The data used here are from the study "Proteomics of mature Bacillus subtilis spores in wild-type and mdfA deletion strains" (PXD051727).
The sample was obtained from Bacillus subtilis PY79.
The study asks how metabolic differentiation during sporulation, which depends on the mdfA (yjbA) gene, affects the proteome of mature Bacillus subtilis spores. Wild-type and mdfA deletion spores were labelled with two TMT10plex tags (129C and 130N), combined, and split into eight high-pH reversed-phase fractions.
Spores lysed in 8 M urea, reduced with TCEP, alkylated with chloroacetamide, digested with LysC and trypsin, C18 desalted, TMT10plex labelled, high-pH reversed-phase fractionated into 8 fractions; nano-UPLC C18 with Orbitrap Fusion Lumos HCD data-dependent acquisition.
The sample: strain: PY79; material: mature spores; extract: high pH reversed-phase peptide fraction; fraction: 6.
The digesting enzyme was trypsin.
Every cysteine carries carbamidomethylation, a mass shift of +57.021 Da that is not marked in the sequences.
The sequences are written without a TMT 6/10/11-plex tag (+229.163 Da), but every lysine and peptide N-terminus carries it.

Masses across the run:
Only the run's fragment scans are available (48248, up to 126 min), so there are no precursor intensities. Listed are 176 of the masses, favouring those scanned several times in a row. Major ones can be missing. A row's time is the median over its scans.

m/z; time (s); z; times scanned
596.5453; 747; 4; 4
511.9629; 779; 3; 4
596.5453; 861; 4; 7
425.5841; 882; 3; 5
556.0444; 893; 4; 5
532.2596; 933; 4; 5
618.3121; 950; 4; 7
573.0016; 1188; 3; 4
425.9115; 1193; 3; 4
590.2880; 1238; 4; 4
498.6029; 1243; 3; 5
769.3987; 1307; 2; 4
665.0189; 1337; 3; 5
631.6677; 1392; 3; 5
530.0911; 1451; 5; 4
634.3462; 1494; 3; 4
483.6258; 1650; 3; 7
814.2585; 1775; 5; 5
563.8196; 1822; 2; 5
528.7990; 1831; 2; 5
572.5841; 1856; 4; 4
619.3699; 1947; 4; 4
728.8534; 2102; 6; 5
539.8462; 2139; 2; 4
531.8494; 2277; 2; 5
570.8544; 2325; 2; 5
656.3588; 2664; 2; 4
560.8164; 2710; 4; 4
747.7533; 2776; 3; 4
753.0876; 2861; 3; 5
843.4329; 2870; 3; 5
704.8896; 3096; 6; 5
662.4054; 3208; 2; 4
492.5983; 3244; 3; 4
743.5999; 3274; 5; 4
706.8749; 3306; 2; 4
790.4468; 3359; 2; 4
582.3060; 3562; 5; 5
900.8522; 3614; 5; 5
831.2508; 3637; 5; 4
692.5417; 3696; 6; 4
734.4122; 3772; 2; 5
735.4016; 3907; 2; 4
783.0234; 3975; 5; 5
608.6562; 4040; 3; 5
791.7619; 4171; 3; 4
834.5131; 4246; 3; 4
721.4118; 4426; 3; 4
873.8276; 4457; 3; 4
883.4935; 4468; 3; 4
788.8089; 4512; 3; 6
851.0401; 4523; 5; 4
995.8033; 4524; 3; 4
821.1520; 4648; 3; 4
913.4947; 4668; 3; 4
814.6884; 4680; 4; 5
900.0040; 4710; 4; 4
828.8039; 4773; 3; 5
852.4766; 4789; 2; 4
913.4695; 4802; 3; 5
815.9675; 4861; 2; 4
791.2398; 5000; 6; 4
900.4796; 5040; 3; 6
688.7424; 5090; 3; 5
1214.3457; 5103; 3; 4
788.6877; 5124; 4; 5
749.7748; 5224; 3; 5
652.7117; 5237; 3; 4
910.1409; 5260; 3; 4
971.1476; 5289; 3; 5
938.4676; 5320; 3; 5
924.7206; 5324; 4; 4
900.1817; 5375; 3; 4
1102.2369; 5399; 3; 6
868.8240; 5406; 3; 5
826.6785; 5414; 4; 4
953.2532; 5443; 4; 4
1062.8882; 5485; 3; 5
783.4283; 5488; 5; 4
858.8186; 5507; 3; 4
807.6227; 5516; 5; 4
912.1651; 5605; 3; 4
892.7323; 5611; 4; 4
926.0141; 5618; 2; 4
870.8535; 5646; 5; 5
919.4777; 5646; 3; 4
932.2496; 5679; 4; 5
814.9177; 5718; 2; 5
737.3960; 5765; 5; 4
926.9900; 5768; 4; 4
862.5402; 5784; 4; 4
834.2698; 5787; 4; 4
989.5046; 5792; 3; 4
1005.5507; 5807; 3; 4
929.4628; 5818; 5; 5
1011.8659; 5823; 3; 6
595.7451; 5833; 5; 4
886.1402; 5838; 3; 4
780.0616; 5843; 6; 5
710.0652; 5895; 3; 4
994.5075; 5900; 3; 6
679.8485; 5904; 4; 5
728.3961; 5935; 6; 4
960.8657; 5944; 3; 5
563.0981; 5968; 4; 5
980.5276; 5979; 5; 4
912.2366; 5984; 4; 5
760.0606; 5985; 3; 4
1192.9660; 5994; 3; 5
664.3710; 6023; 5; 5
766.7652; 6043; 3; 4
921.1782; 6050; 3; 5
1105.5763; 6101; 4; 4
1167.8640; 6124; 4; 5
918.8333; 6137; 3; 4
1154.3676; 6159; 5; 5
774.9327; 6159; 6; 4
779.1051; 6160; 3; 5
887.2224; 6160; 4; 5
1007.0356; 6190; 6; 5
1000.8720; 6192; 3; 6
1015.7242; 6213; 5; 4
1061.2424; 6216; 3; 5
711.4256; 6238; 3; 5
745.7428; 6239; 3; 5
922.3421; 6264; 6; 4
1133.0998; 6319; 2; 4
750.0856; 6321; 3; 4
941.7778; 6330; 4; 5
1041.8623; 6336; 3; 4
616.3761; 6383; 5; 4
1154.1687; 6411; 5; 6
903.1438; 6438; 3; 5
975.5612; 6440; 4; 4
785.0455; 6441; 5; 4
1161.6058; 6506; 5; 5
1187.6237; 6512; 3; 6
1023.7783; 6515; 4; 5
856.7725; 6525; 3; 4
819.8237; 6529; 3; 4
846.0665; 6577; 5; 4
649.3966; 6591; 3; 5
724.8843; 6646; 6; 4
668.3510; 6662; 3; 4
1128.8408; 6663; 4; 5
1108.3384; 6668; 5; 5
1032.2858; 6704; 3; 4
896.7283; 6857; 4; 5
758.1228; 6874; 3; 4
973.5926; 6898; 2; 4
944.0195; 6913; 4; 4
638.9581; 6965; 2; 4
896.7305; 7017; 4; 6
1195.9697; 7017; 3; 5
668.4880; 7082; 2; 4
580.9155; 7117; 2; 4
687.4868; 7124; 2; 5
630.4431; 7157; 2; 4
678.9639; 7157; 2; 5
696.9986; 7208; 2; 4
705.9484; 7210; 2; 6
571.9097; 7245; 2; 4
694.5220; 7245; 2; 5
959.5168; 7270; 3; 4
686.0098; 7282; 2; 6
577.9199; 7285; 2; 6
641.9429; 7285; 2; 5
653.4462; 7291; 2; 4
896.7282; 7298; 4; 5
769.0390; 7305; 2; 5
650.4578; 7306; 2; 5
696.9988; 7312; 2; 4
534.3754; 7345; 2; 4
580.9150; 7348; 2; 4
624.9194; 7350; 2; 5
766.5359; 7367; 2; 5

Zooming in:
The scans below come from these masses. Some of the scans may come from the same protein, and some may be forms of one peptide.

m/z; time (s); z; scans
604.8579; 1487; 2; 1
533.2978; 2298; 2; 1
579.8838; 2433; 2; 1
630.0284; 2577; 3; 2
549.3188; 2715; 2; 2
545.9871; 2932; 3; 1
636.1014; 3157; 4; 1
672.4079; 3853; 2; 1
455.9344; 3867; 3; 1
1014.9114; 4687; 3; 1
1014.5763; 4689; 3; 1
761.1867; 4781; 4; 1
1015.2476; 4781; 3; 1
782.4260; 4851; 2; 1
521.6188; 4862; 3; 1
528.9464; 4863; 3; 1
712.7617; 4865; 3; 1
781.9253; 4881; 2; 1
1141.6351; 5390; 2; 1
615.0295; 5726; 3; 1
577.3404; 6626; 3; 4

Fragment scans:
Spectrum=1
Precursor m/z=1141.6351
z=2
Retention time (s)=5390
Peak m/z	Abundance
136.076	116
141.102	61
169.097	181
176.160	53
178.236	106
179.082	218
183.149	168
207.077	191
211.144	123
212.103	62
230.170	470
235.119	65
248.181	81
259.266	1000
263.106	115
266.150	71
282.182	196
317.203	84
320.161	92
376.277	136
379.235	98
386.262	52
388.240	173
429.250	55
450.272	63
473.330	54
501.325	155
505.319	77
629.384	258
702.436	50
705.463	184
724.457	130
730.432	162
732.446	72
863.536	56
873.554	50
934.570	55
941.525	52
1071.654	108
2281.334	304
Sequence: SALQTPNIGYYLNLEK - 0.90
Source protein: Arabinose metabolism transcriptional repressor (araR, P96711)
Annotation: 230.17 -> cleaved tag, 629.38 -> b4, 388.24 -> b2, 730.43 -> b5, 501.33 -> b3, 376.28 -> y1, 136.08 -> Imm-Y, 317.20 -> b1, 505.32 -> y2, 732.45 -> y4, 473.33 -> a3, 941.53 -> b7, 702.44 -> a5

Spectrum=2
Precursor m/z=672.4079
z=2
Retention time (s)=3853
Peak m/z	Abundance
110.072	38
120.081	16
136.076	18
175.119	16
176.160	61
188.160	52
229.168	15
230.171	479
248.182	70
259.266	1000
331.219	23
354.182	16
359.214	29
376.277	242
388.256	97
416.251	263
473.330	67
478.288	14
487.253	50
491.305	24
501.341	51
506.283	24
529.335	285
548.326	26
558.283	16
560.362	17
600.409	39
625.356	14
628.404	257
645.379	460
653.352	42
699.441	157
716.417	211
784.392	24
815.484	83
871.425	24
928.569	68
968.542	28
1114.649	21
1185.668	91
Sequence: WLVAPGDK - 0.99
Source protein: Lipoamide acyltransferase component of branched-chain alpha-keto acid dehydrogenase complex (bfmBB, P37942)
Annotation: 230.17 -> cleaved tag, 645.38 -> y4, 529.34 -> b2, 416.25 -> b1, 628.40 -> b3, 376.28 -> y1, 716.42 -> y5, 699.44 -> b4, 388.26 -> a1, 815.48 -> y6, 928.57 -> y7, 501.34 -> a2, 600.41 -> a3, 968.54 -> b7, 548.33 -> y3, 491.31 -> y2

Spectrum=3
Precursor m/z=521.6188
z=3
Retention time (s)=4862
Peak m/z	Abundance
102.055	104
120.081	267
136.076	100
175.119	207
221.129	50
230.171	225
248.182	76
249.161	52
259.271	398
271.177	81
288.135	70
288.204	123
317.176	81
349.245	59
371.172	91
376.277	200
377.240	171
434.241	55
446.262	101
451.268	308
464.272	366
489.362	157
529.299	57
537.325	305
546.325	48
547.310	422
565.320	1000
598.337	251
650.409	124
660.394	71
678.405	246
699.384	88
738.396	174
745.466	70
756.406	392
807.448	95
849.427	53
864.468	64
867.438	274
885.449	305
Sequence: FSTIEGTFYLR - 0.99
Source protein: Uncharacterized protein YlbA (ylbA, O34743)
Annotation: 565.32 -> b3, 547.31 -> b3-H2O, 756.41 -> y6, 464.27 -> b2, 451.27 -> y3, 885.45 -> y7, 537.33 -> a3, 867.44 -> y7-H2O, 120.08 -> Imm-F, 598.34 -> y4, 678.41 -> b4, 230.17 -> cleaved tag, 175.12 -> y1, 738.40 -> y6-H2O, 377.24 -> b1, 650.41 -> a4, 288.20 -> y2, 102.06 -> Imm-E, 446.26 -> b2-H2O, 136.08 -> Imm-Y, 807.45 -> b5, 699.38 -> y5, 271.18 -> y2-NH3, 660.39 -> b4-H2O, 864.47 -> b6, 349.25 -> a1, 434.24 -> y3-NH3

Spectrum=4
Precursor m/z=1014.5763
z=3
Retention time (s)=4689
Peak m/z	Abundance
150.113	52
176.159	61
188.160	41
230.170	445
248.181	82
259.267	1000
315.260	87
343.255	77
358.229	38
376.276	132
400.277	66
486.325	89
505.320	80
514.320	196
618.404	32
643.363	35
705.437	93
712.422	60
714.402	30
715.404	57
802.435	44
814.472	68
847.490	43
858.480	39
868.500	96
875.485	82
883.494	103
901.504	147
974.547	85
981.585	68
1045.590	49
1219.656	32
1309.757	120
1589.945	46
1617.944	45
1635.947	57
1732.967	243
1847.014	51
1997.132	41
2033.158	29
Sequence: LGNPTYVATNKN[+0.9840]NTILYSIEK - 0.95
Source protein: 6-phosphogluconolactonase (pgl, O34499)
Annotation: 230.17 -> cleaved tag, 1732.97 -> b12, 514.32 -> b3, 376.28 -> y1, 1309.76 -> y9, 868.50 -> y5, 705.44 -> y4, 486.33 -> a3, 315.26 -> a1, 974.55 -> b7, 875.49 -> b6, 505.32 -> y2, 343.26 -> b1, 981.59 -> y6, 400.28 -> b2, 712.42 -> b5, 1847.01 -> b13, 1045.59 -> b8, 1589.95 -> a11, 1617.94 -> b11, 847.49 -> a6, 1997.13 -> y13, 858.48 -> b12-NH3++, 618.40 -> y3

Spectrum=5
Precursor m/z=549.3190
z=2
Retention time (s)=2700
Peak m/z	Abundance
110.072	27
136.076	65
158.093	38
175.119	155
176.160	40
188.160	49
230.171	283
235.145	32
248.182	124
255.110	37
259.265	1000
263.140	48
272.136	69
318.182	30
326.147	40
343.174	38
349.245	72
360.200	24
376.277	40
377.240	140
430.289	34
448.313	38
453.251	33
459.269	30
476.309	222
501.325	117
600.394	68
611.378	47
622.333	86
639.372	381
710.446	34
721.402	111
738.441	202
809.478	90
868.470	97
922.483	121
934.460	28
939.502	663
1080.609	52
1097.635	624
Sequence: FVYVANR - 0.99
Source protein: 6-phosphogluconolactonase (pgl, O34499)
Annotation: 1097.64 -> prec, 639.37 -> b3, 230.17 -> cleaved tag, 476.31 -> b2, 738.44 -> b4, 175.12 -> y1, 377.24 -> b1, 721.40 -> y6, 809.48 -> b5, 622.33 -> y5, 349.25 -> a1, 272.14 -> y2-NH3, 136.08 -> Imm-Y, 611.38 -> a3, 158.09 -> y1-NH3, 343.17 -> y3-NH3, 448.31 -> a2, 710.45 -> a4, 459.27 -> y4, 360.20 -> y3

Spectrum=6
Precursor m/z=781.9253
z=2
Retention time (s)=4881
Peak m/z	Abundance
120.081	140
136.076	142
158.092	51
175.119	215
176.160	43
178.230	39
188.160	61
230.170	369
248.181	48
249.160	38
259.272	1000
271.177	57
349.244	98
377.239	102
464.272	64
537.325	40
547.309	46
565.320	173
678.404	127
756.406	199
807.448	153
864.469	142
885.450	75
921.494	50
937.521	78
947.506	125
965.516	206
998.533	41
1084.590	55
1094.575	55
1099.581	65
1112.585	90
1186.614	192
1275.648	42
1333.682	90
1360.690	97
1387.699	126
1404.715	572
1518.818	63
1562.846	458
The same neutral mass as scan 3, in a different charge state and at about the same time. Shared peaks include that scan's b2, b3, b4, b5, b6, y1, y6 and y7.
Sequence: FSTIEGTFYLR - 0.99
Source protein: Uncharacterized protein YlbA (ylbA, O34743)
Annotation: 1562.85 -> prec, 230.17 -> cleaved tag, 175.12 -> y1, 965.52 -> b7, 756.41 -> y6, 1186.61 -> y10, 565.32 -> b3, 807.45 -> b5, 136.08 -> Imm-Y, 864.47 -> b6, 120.08 -> Imm-F, 678.40 -> b4, 947.51 -> b7-H2O, 377.24 -> b1, 349.24 -> a1, 1112.59 -> b8, 937.52 -> a7, 885.45 -> y7, 1099.58 -> y9, 464.27 -> b2, 271.18 -> y2-NH3, 1084.59 -> a8, 1094.58 -> b8-H2O, 158.09 -> y1-NH3, 547.31 -> b3-H2O, 1275.65 -> b9, 998.53 -> y8, 537.33 -> a3

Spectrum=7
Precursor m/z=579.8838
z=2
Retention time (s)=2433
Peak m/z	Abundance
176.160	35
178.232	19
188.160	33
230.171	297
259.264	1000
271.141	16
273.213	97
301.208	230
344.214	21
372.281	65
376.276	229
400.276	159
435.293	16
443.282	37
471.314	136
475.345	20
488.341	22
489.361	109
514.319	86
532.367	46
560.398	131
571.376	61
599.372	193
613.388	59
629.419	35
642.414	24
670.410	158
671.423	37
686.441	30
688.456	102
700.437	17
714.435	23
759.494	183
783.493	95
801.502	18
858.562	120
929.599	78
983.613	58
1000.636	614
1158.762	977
Sequence: AVAQALK - 0.99
Source protein: Lipoamide acyltransferase component of branched-chain alpha-keto acid dehydrogenase complex (bfmBB, P37942)
Annotation: 1158.76 -> prec, 230.17 -> cleaved tag, 301.21 -> b1, 376.28 -> y1, 599.37 -> b4, 759.49 -> y5, 400.28 -> b2, 670.41 -> b5, 471.31 -> b3, 560.40 -> y3, 858.56 -> y6, 489.36 -> y2, 688.46 -> y4, 273.21 -> a1, 783.49 -> b6, 372.28 -> a2, 571.38 -> prec-NH3++, 671.42 -> y4-NH3, 642.41 -> a5, 271.14 -> internal-AQA

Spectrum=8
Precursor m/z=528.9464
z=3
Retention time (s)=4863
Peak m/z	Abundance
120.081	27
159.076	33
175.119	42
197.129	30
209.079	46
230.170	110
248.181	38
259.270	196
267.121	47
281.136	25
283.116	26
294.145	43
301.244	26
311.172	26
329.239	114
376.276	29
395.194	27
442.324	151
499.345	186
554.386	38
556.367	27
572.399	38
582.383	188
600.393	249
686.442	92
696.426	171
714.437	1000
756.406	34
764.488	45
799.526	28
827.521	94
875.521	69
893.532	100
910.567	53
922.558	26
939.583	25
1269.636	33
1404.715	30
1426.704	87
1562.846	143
Sequence: FSTIEGTFYLR with a sodium ion in place of a proton (+21.982 Da); the site is not settled - 0.35
Source protein: Uncharacterized protein YlbA (ylbA, O34743), if the peptide is right
Annotation: 230.17 -> cleaved tag, 175.12 -> y1, 756.41 -> y6, 120.08 -> Imm-F

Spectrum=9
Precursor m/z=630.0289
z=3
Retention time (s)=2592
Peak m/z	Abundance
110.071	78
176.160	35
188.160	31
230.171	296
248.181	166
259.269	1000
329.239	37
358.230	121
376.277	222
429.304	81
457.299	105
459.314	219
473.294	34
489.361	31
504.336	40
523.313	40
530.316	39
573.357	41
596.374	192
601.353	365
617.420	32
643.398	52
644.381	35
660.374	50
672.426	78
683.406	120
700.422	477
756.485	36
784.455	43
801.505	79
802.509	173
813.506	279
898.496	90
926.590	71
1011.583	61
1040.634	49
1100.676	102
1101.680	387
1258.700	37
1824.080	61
Sequence: VGSQVIINTSHM[+15.9949]K - 0.99
Source protein: Uncharacterized protein YdhK (ydhK, O05503)
Annotation: 700.42 -> b5, 601.35 -> b4, 230.17 -> cleaved tag, 813.51 -> b6, 376.28 -> y1, 459.31 -> y2-CH4SO, 596.37 -> y3-CH4SO, 683.41 -> y4-CH4SO, 898.50 -> y6-CH4SO, 672.43 -> a5, 110.07 -> Imm-H, 926.59 -> b7, 1011.58 -> y7-CH4SO, 660.37 -> y3, 1040.63 -> b8, 784.46 -> y5-CH4SO, 573.36 -> a4, 523.31 -> y2, 329.24 -> b1, 473.29 -> b3

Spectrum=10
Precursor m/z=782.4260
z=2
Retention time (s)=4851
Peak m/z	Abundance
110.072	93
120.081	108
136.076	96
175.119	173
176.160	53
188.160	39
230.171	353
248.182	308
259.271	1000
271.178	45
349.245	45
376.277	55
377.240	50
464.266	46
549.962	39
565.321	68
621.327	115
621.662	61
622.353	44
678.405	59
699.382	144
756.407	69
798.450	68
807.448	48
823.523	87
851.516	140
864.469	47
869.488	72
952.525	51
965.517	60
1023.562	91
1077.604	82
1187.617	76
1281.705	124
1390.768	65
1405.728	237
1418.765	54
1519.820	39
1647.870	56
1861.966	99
Sequence: FSTIEGTFYLR via the M+1 peak - 0.99
Source protein: Uncharacterized protein YlbA (ylbA, O34743)
Annotation: 230.17 -> cleaved tag, 175.12 -> y1, 699.38 -> y5, 120.08 -> Imm-F, 136.08 -> Imm-Y, 756.41 -> y6, 565.32 -> b3, 965.52 -> b7, 678.41 -> b4, 377.24 -> b1, 807.45 -> b5, 864.47 -> b6, 271.18 -> y2-NH3, 349.25 -> a1

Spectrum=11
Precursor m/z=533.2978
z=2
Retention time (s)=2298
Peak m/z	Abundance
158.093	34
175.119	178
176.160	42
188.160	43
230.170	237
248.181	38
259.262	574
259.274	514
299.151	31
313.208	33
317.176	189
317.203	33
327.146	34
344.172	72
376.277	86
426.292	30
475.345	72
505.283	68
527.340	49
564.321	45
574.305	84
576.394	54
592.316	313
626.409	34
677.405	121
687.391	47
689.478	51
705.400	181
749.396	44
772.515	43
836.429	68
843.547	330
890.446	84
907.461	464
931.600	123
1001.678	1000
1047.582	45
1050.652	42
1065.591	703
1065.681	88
Sequence: SSTSLWR - 0.99
Source protein: Uncharacterized membrane protein YjbE (yjbE, O31603)
Annotation: 1065.59 -> prec, 592.32 -> b4, 230.17 -> cleaved tag, 705.40 -> b5, 175.12 -> y1, 677.41 -> a5, 574.31 -> b4-H2O, 344.17 -> y2-NH3, 505.28 -> b3, 687.39 -> b5-H2O, 564.32 -> a4, 749.40 -> y6, 158.09 -> y1-NH3, 317.20 -> b1

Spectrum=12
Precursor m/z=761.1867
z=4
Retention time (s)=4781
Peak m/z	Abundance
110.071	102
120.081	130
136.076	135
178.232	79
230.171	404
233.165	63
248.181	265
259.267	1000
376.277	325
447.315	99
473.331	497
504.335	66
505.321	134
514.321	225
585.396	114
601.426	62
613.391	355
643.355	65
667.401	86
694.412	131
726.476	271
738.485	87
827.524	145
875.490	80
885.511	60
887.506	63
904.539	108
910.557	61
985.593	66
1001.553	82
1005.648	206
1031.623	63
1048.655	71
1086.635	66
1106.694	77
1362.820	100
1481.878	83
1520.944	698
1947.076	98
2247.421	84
Sequence: LGNPTYVATNKNNTILYSIEK via the M+1 peak - 0.75; alternatively LGNPTYVATNKNN[+0.9840]TILYSIEK - 0.05
The 1 Da shift has two readings: isotope or deamidation.
Source protein: 6-phosphogluconolactonase (pgl, O34499), if the peptide is right
Annotation under the best match: 230.17 -> cleaved tag, 376.28 -> y1, 514.32 -> b3, 136.08 -> Imm-Y, 505.32 -> y2, 694.41 -> b5-H2O, 1947.08 -> b14, 875.49 -> b6

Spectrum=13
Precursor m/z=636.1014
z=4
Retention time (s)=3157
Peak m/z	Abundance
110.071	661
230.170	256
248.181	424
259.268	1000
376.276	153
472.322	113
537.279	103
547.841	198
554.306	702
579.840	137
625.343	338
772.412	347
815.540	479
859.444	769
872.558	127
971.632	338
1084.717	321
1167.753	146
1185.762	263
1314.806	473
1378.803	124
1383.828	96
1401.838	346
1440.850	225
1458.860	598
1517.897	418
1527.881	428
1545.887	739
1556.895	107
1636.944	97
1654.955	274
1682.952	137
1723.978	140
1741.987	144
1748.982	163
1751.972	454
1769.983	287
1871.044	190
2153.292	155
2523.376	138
Sequence: LKDGVLTESGSHSFAPGAGPR - 0.99
Source protein: 6-phosphogluconolactonase (pgl, O34499)
Annotation: 859.44 -> y9, 1545.89 -> b11, 554.31 -> y6, 110.07 -> Imm-H, 1458.86 -> b10, 815.54 -> b3, 1314.81 -> b8, 1751.97 -> b13-H2O, 1527.88 -> b11-H2O, 1517.90 -> a11, 772.41 -> y8, 1401.84 -> b9, 971.63 -> b5, 625.34 -> y7, 1084.72 -> b6, 1769.98 -> b13, 1654.96 -> a12, 1185.76 -> b7, 230.17 -> cleaved tag, 1440.85 -> b10-H2O, 1167.75 -> b7-H2O, 1741.99 -> a13, 1682.95 -> b12, 872.56 -> b4, 537.28 -> y6-NH3, 1383.83 -> b9-H2O

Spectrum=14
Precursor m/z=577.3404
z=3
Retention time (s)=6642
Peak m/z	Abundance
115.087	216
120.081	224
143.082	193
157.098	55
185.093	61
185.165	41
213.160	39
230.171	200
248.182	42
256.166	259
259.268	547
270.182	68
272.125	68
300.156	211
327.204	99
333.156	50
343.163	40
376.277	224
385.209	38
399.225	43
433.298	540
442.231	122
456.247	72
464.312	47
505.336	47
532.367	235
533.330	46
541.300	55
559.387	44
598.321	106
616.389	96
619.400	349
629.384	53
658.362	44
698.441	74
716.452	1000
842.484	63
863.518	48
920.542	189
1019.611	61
Sequence: no reliable match

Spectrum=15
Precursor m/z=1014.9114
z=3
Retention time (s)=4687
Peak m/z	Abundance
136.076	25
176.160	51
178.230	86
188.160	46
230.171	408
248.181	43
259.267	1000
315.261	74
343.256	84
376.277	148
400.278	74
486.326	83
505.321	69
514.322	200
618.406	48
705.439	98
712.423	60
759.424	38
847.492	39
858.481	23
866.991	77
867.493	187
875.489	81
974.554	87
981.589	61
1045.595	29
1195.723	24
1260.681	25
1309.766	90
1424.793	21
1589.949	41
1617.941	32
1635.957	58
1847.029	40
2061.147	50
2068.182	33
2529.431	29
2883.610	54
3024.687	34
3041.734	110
Sequence: LGNPTYVATNKN[+0.9840]NTILYSIEK via the M+1 peak - 0.90
Source protein: 6-phosphogluconolactonase (pgl, O34499)
Annotation: 230.17 -> cleaved tag, 514.32 -> b3, 867.49 -> b12++ M+1, 376.28 -> y1, 3041.73 -> prec, 705.44 -> y4, 1309.77 -> y9, 974.55 -> b7, 343.26 -> b1, 486.33 -> a3, 875.49 -> b6, 866.99 -> b12++, 315.26 -> a1, 400.28 -> b2, 505.32 -> y2, 981.59 -> y6, 712.42 -> b5, 2061.15 -> b15, 618.41 -> y3, 1589.95 -> a11, 1847.03 -> b13, 847.49 -> a6, 2068.18 -> y14, 1617.94 -> b11, 1045.60 -> b8, 1260.68 -> b10, 136.08 -> Imm-Y, 1195.72 -> y8, 858.48 -> b12-NH3++, 1424.79 -> y10

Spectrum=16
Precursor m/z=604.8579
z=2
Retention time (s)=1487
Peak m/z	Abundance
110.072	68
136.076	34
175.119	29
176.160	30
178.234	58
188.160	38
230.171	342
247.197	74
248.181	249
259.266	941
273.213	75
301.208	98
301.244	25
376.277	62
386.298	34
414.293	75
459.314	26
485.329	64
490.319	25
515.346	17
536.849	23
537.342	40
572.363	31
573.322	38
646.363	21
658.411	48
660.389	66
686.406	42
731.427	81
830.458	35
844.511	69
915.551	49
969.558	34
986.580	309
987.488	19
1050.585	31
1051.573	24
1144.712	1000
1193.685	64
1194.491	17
Sequence: AIASNM[+15.9949]K - 0.90
Source protein: Lipoamide acyltransferase component of branched-chain alpha-keto acid dehydrogenase complex (bfmBB, P37942)
Annotation: 230.17 -> cleaved tag, 301.21 -> b1, 731.43 -> y5-CH4SO, 273.21 -> a1, 414.29 -> b2, 844.51 -> y6-CH4SO, 660.39 -> y4-CH4SO, 485.33 -> b3, 376.28 -> y1, 658.41 -> a5, 686.41 -> b5, 386.30 -> a2, 572.36 -> b4, 459.31 -> y2-CH4SO

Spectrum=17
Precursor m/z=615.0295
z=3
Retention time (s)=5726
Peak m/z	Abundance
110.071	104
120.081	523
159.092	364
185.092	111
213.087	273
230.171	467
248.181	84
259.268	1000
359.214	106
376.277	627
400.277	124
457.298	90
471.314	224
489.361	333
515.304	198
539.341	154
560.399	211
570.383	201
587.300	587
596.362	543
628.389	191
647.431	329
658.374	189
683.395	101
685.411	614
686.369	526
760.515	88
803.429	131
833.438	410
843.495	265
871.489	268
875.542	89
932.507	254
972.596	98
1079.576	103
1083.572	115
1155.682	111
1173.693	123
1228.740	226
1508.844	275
Sequence: EVGLGWPDLSALK - 0.99
Source protein: Uncharacterized N-acetyltransferase YuaI (yuaI, O32075)
Annotation: 376.28 -> y1, 685.41 -> b5, 230.17 -> cleaved tag, 159.09 -> Imm-W, 489.36 -> y2, 647.43 -> y4, 871.49 -> b6, 843.50 -> a6, 560.40 -> y3, 515.30 -> b3, 628.39 -> b4, 1083.57 -> b8, 359.21 -> b1, 972.60 -> y7, 875.54 -> y6, 760.52 -> y5
Likely co-fragmented peptide: GDANVFVFPSLEAGNIGYK (4+), giving 539.34 -> y2, 587.30 -> b4, 596.36 -> y3, 686.37 -> b5, 833.44 -> b6, 932.51 -> b7, 1079.58 -> b8

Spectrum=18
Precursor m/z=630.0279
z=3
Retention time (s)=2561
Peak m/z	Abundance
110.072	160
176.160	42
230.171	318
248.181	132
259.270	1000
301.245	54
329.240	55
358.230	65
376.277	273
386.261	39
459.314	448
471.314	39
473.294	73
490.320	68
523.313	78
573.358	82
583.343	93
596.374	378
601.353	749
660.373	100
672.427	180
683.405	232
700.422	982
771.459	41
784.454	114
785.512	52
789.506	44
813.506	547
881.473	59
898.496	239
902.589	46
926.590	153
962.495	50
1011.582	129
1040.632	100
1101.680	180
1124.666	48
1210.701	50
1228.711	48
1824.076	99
The same precursor as scan 9. The peaks in common include scan 9's b4, b5, b6, b7, b8, y1, y2 and y3.
Sequence: VGSQVIINTSHM[+15.9949]K - 0.99
Source protein: Uncharacterized protein YdhK (ydhK, O05503)
Annotation: 700.42 -> b5, 601.35 -> b4, 813.51 -> b6, 459.31 -> y2-CH4SO, 596.37 -> y3-CH4SO, 230.17 -> cleaved tag, 376.28 -> y1, 898.50 -> y6-CH4SO, 683.41 -> y4-CH4SO, 672.43 -> a5, 110.07 -> Imm-H, 926.59 -> b7, 1011.58 -> y7-CH4SO, 784.45 -> y5-CH4SO, 660.37 -> y3, 1040.63 -> b8, 583.34 -> b4-H2O, 573.36 -> a4, 523.31 -> y2, 473.29 -> b3, 329.24 -> b1, 301.25 -> a1, 785.51 -> a6, 962.50 -> y6, 1210.70 -> b10-H2O, 1124.67 -> y8-CH4SO, 1228.71 -> b10, 386.26 -> b2

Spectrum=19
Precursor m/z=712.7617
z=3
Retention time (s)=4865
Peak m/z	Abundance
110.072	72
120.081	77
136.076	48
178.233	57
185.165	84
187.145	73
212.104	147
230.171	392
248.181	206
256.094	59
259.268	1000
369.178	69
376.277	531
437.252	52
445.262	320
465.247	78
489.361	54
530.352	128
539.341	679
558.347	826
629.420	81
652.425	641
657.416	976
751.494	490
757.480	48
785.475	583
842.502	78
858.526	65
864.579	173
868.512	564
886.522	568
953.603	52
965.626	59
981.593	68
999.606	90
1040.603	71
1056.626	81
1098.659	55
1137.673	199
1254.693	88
Sequence: SQLVQTIGN[+0.9840]TIVLYK - 0.98
Source protein: Probable RNA-binding protein YqeI (yqeI, P54454)
Annotation: 657.42 -> b4, 558.35 -> b3, 539.34 -> y2, 652.43 -> y3, 785.48 -> b5, 886.52 -> b6, 868.51 -> b6-H2O, 376.28 -> y1, 751.49 -> y4, 230.17 -> cleaved tag, 445.26 -> b2, 1137.67 -> y8, 864.58 -> y5, 530.35 -> a3, 999.61 -> b7, 1254.69 -> b10-H2O, 1056.63 -> b8, 629.42 -> a4, 981.59 -> b7-H2O, 858.53 -> a6, 965.63 -> y6, 136.08 -> Imm-Y, 757.48 -> a5

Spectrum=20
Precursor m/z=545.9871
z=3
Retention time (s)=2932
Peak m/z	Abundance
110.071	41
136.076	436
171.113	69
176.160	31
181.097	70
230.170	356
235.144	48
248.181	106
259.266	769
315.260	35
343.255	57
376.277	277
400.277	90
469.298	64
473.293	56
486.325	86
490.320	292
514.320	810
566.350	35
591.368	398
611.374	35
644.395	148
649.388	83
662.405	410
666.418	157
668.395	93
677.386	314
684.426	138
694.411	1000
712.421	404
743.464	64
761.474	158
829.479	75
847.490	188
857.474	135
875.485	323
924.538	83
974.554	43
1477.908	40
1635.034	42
Relative to scan 4, the neutral mass is about 1405.77 Da lighter. The peaks in common include scan 4's b1, b2, b3, b5, b6, b7 and y1. Moved by the same mass: scan 4's y13 to 591.37 (y3 here).
Sequence: LGNPTYVATNK - 0.99
Source protein: 6-phosphogluconolactonase (pgl, O34499)
Annotation: 694.41 -> b5-H2O, 514.32 -> b3, 136.08 -> Imm-Y, 662.41 -> y4, 712.42 -> b5, 591.37 -> y3, 230.17 -> cleaved tag, 875.49 -> b6, 490.32 -> y2, 376.28 -> y1, 847.49 -> a6, 761.47 -> y5, 644.40 -> y4-H2O, 684.43 -> a5, 857.47 -> b6-H2O, 400.28 -> b2, 486.33 -> a3, 924.54 -> y6, 171.11 -> internal-VA, 743.46 -> y5-H2O, 343.26 -> b1, 473.29 -> y2-NH3, 974.55 -> b7, 315.26 -> a1, 611.37 -> b4

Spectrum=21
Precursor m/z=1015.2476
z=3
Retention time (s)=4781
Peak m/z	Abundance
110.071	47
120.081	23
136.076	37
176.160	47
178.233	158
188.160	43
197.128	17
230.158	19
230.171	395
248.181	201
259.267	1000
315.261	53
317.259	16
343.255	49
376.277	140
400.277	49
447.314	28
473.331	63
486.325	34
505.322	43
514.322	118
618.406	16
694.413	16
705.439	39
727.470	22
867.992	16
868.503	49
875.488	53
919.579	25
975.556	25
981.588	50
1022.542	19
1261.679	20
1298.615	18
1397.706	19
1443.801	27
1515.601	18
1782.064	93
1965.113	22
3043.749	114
Sequence: LGNPTYVATN[+0.9840]KNNTILYSIEK via the M+2 peak - 0.60; alternatively LGNPTYVATNKNNTILYSIEK via the M+3 peak - 0.15; alternatively LGNPTYVATNKNN[+0.9840]TILYSIEK via the M+2 peak - 0.10; alternatively LGNPTYVATNKN[+0.9840]NTILYSIEK via the M+2 peak - 0.10
The 1 Da shift has two readings: isotope or deamidation.
Source protein: 6-phosphogluconolactonase (pgl, O34499)
Annotation under the best match: 230.17 -> cleaved tag, 376.28 -> y1, 514.32 -> b3, 315.26 -> a1, 875.49 -> b6, 981.59 -> y6, 868.50 -> y5, 343.26 -> b1, 400.28 -> b2, 505.32 -> y2, 705.44 -> y4, 136.08 -> Imm-Y, 486.33 -> a3, 1261.68 -> b10, 694.41 -> b5-H2O, 618.41 -> y3

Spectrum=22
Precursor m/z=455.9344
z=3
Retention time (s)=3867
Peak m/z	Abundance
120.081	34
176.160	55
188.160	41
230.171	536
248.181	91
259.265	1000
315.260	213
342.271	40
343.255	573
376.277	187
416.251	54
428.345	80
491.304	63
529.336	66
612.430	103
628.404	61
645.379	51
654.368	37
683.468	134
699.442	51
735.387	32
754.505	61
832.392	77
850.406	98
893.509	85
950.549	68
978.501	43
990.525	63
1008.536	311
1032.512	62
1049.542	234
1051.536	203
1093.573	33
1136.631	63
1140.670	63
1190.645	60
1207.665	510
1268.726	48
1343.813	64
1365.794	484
Sequence: WLVAPGDK with a sodium ion in place of a proton (+21.982 Da) (unlocalised) - 0.40
Source protein: Lipoamide acyltransferase component of branched-chain alpha-keto acid dehydrogenase complex (bfmBB, P37942), if the peptide is right
Annotation: 230.17 -> cleaved tag, 1365.79 -> prec, 376.28 -> y1, 950.55 -> y7, 529.34 -> b2, 990.53 -> b7, 628.40 -> b3, 416.25 -> b1, 699.44 -> b4

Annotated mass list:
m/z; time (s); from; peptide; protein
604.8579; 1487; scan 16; AIASNM[+15.9949]K; bfmBB
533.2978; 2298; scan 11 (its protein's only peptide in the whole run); SSTSLWR; yjbE (rests on one peptide)
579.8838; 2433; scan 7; AVAQALK; bfmBB
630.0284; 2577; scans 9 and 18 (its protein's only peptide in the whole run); VGSQVIINTSHM[+15.9949]K; ydhK (rests on one peptide)
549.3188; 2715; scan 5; FVYVANR; pgl
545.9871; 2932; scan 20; LGNPTYVATNK; pgl
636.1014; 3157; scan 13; LKDGVLTESGSHSFAPGAGPR; pgl
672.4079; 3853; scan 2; WLVAPGDK; bfmBB
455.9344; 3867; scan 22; WLVAPGDK with a sodium ion in place of a proton (+21.982 Da); the site is not settled (only a guess); bfmBB, if the peptide is right
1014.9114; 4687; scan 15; LGNPTYVATNKN[+0.9840]NTILYSIEK via the M+1 peak; pgl
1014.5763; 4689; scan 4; LGNPTYVATNKN[+0.9840]NTILYSIEK; pgl
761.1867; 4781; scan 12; LGNPTYVATNKNNTILYSIEK via the M+1 peak (uncertain); pgl, if the peptide is right
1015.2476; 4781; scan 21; LGNPTYVATN[+0.9840]KNNTILYSIEK via the M+2 peak (uncertain); pgl
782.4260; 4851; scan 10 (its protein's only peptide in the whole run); FSTIEGTFYLR via the M+1 peak; ylbA (rests on one peptide)
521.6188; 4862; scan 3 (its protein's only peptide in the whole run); FSTIEGTFYLR; ylbA (rests on one peptide)
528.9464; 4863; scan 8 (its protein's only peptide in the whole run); FSTIEGTFYLR plus a sodium ion in place of a proton (+21.982 Da), site not determined (only a guess); ylbA, if the peptide is right (rests on one peptide)
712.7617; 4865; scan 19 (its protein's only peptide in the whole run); SQLVQTIGN[+0.9840]TIVLYK; yqeI (rests on one peptide)
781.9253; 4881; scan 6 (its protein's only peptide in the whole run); FSTIEGTFYLR; ylbA (rests on one peptide)
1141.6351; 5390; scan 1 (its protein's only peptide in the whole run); SALQTPNIGYYLNLEK; araR (rests on one peptide)
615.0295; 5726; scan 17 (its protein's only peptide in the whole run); EVGLGWPDLSALK; yuaI (rests on one peptide)
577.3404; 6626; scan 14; unknown; -

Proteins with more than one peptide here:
- Scans 2, 7 and 16: 3 peptides of Lipoamide acyltransferase component of branched-chain alpha-keto acid dehydrogenase complex (bfmBB, P37942). These scans cover residues 23-30, 205-211 and 259-265 of its 424 residues. Scan 22 may belong here too.
- Scans 4, 5, 13, 15, 20 and 21: 4 peptides of 6-phosphogluconolactonase (pgl, O34499). These scans cover residues 40-60, 175-195 and 258-264 of its 349 residues. Scan 12 may belong here too.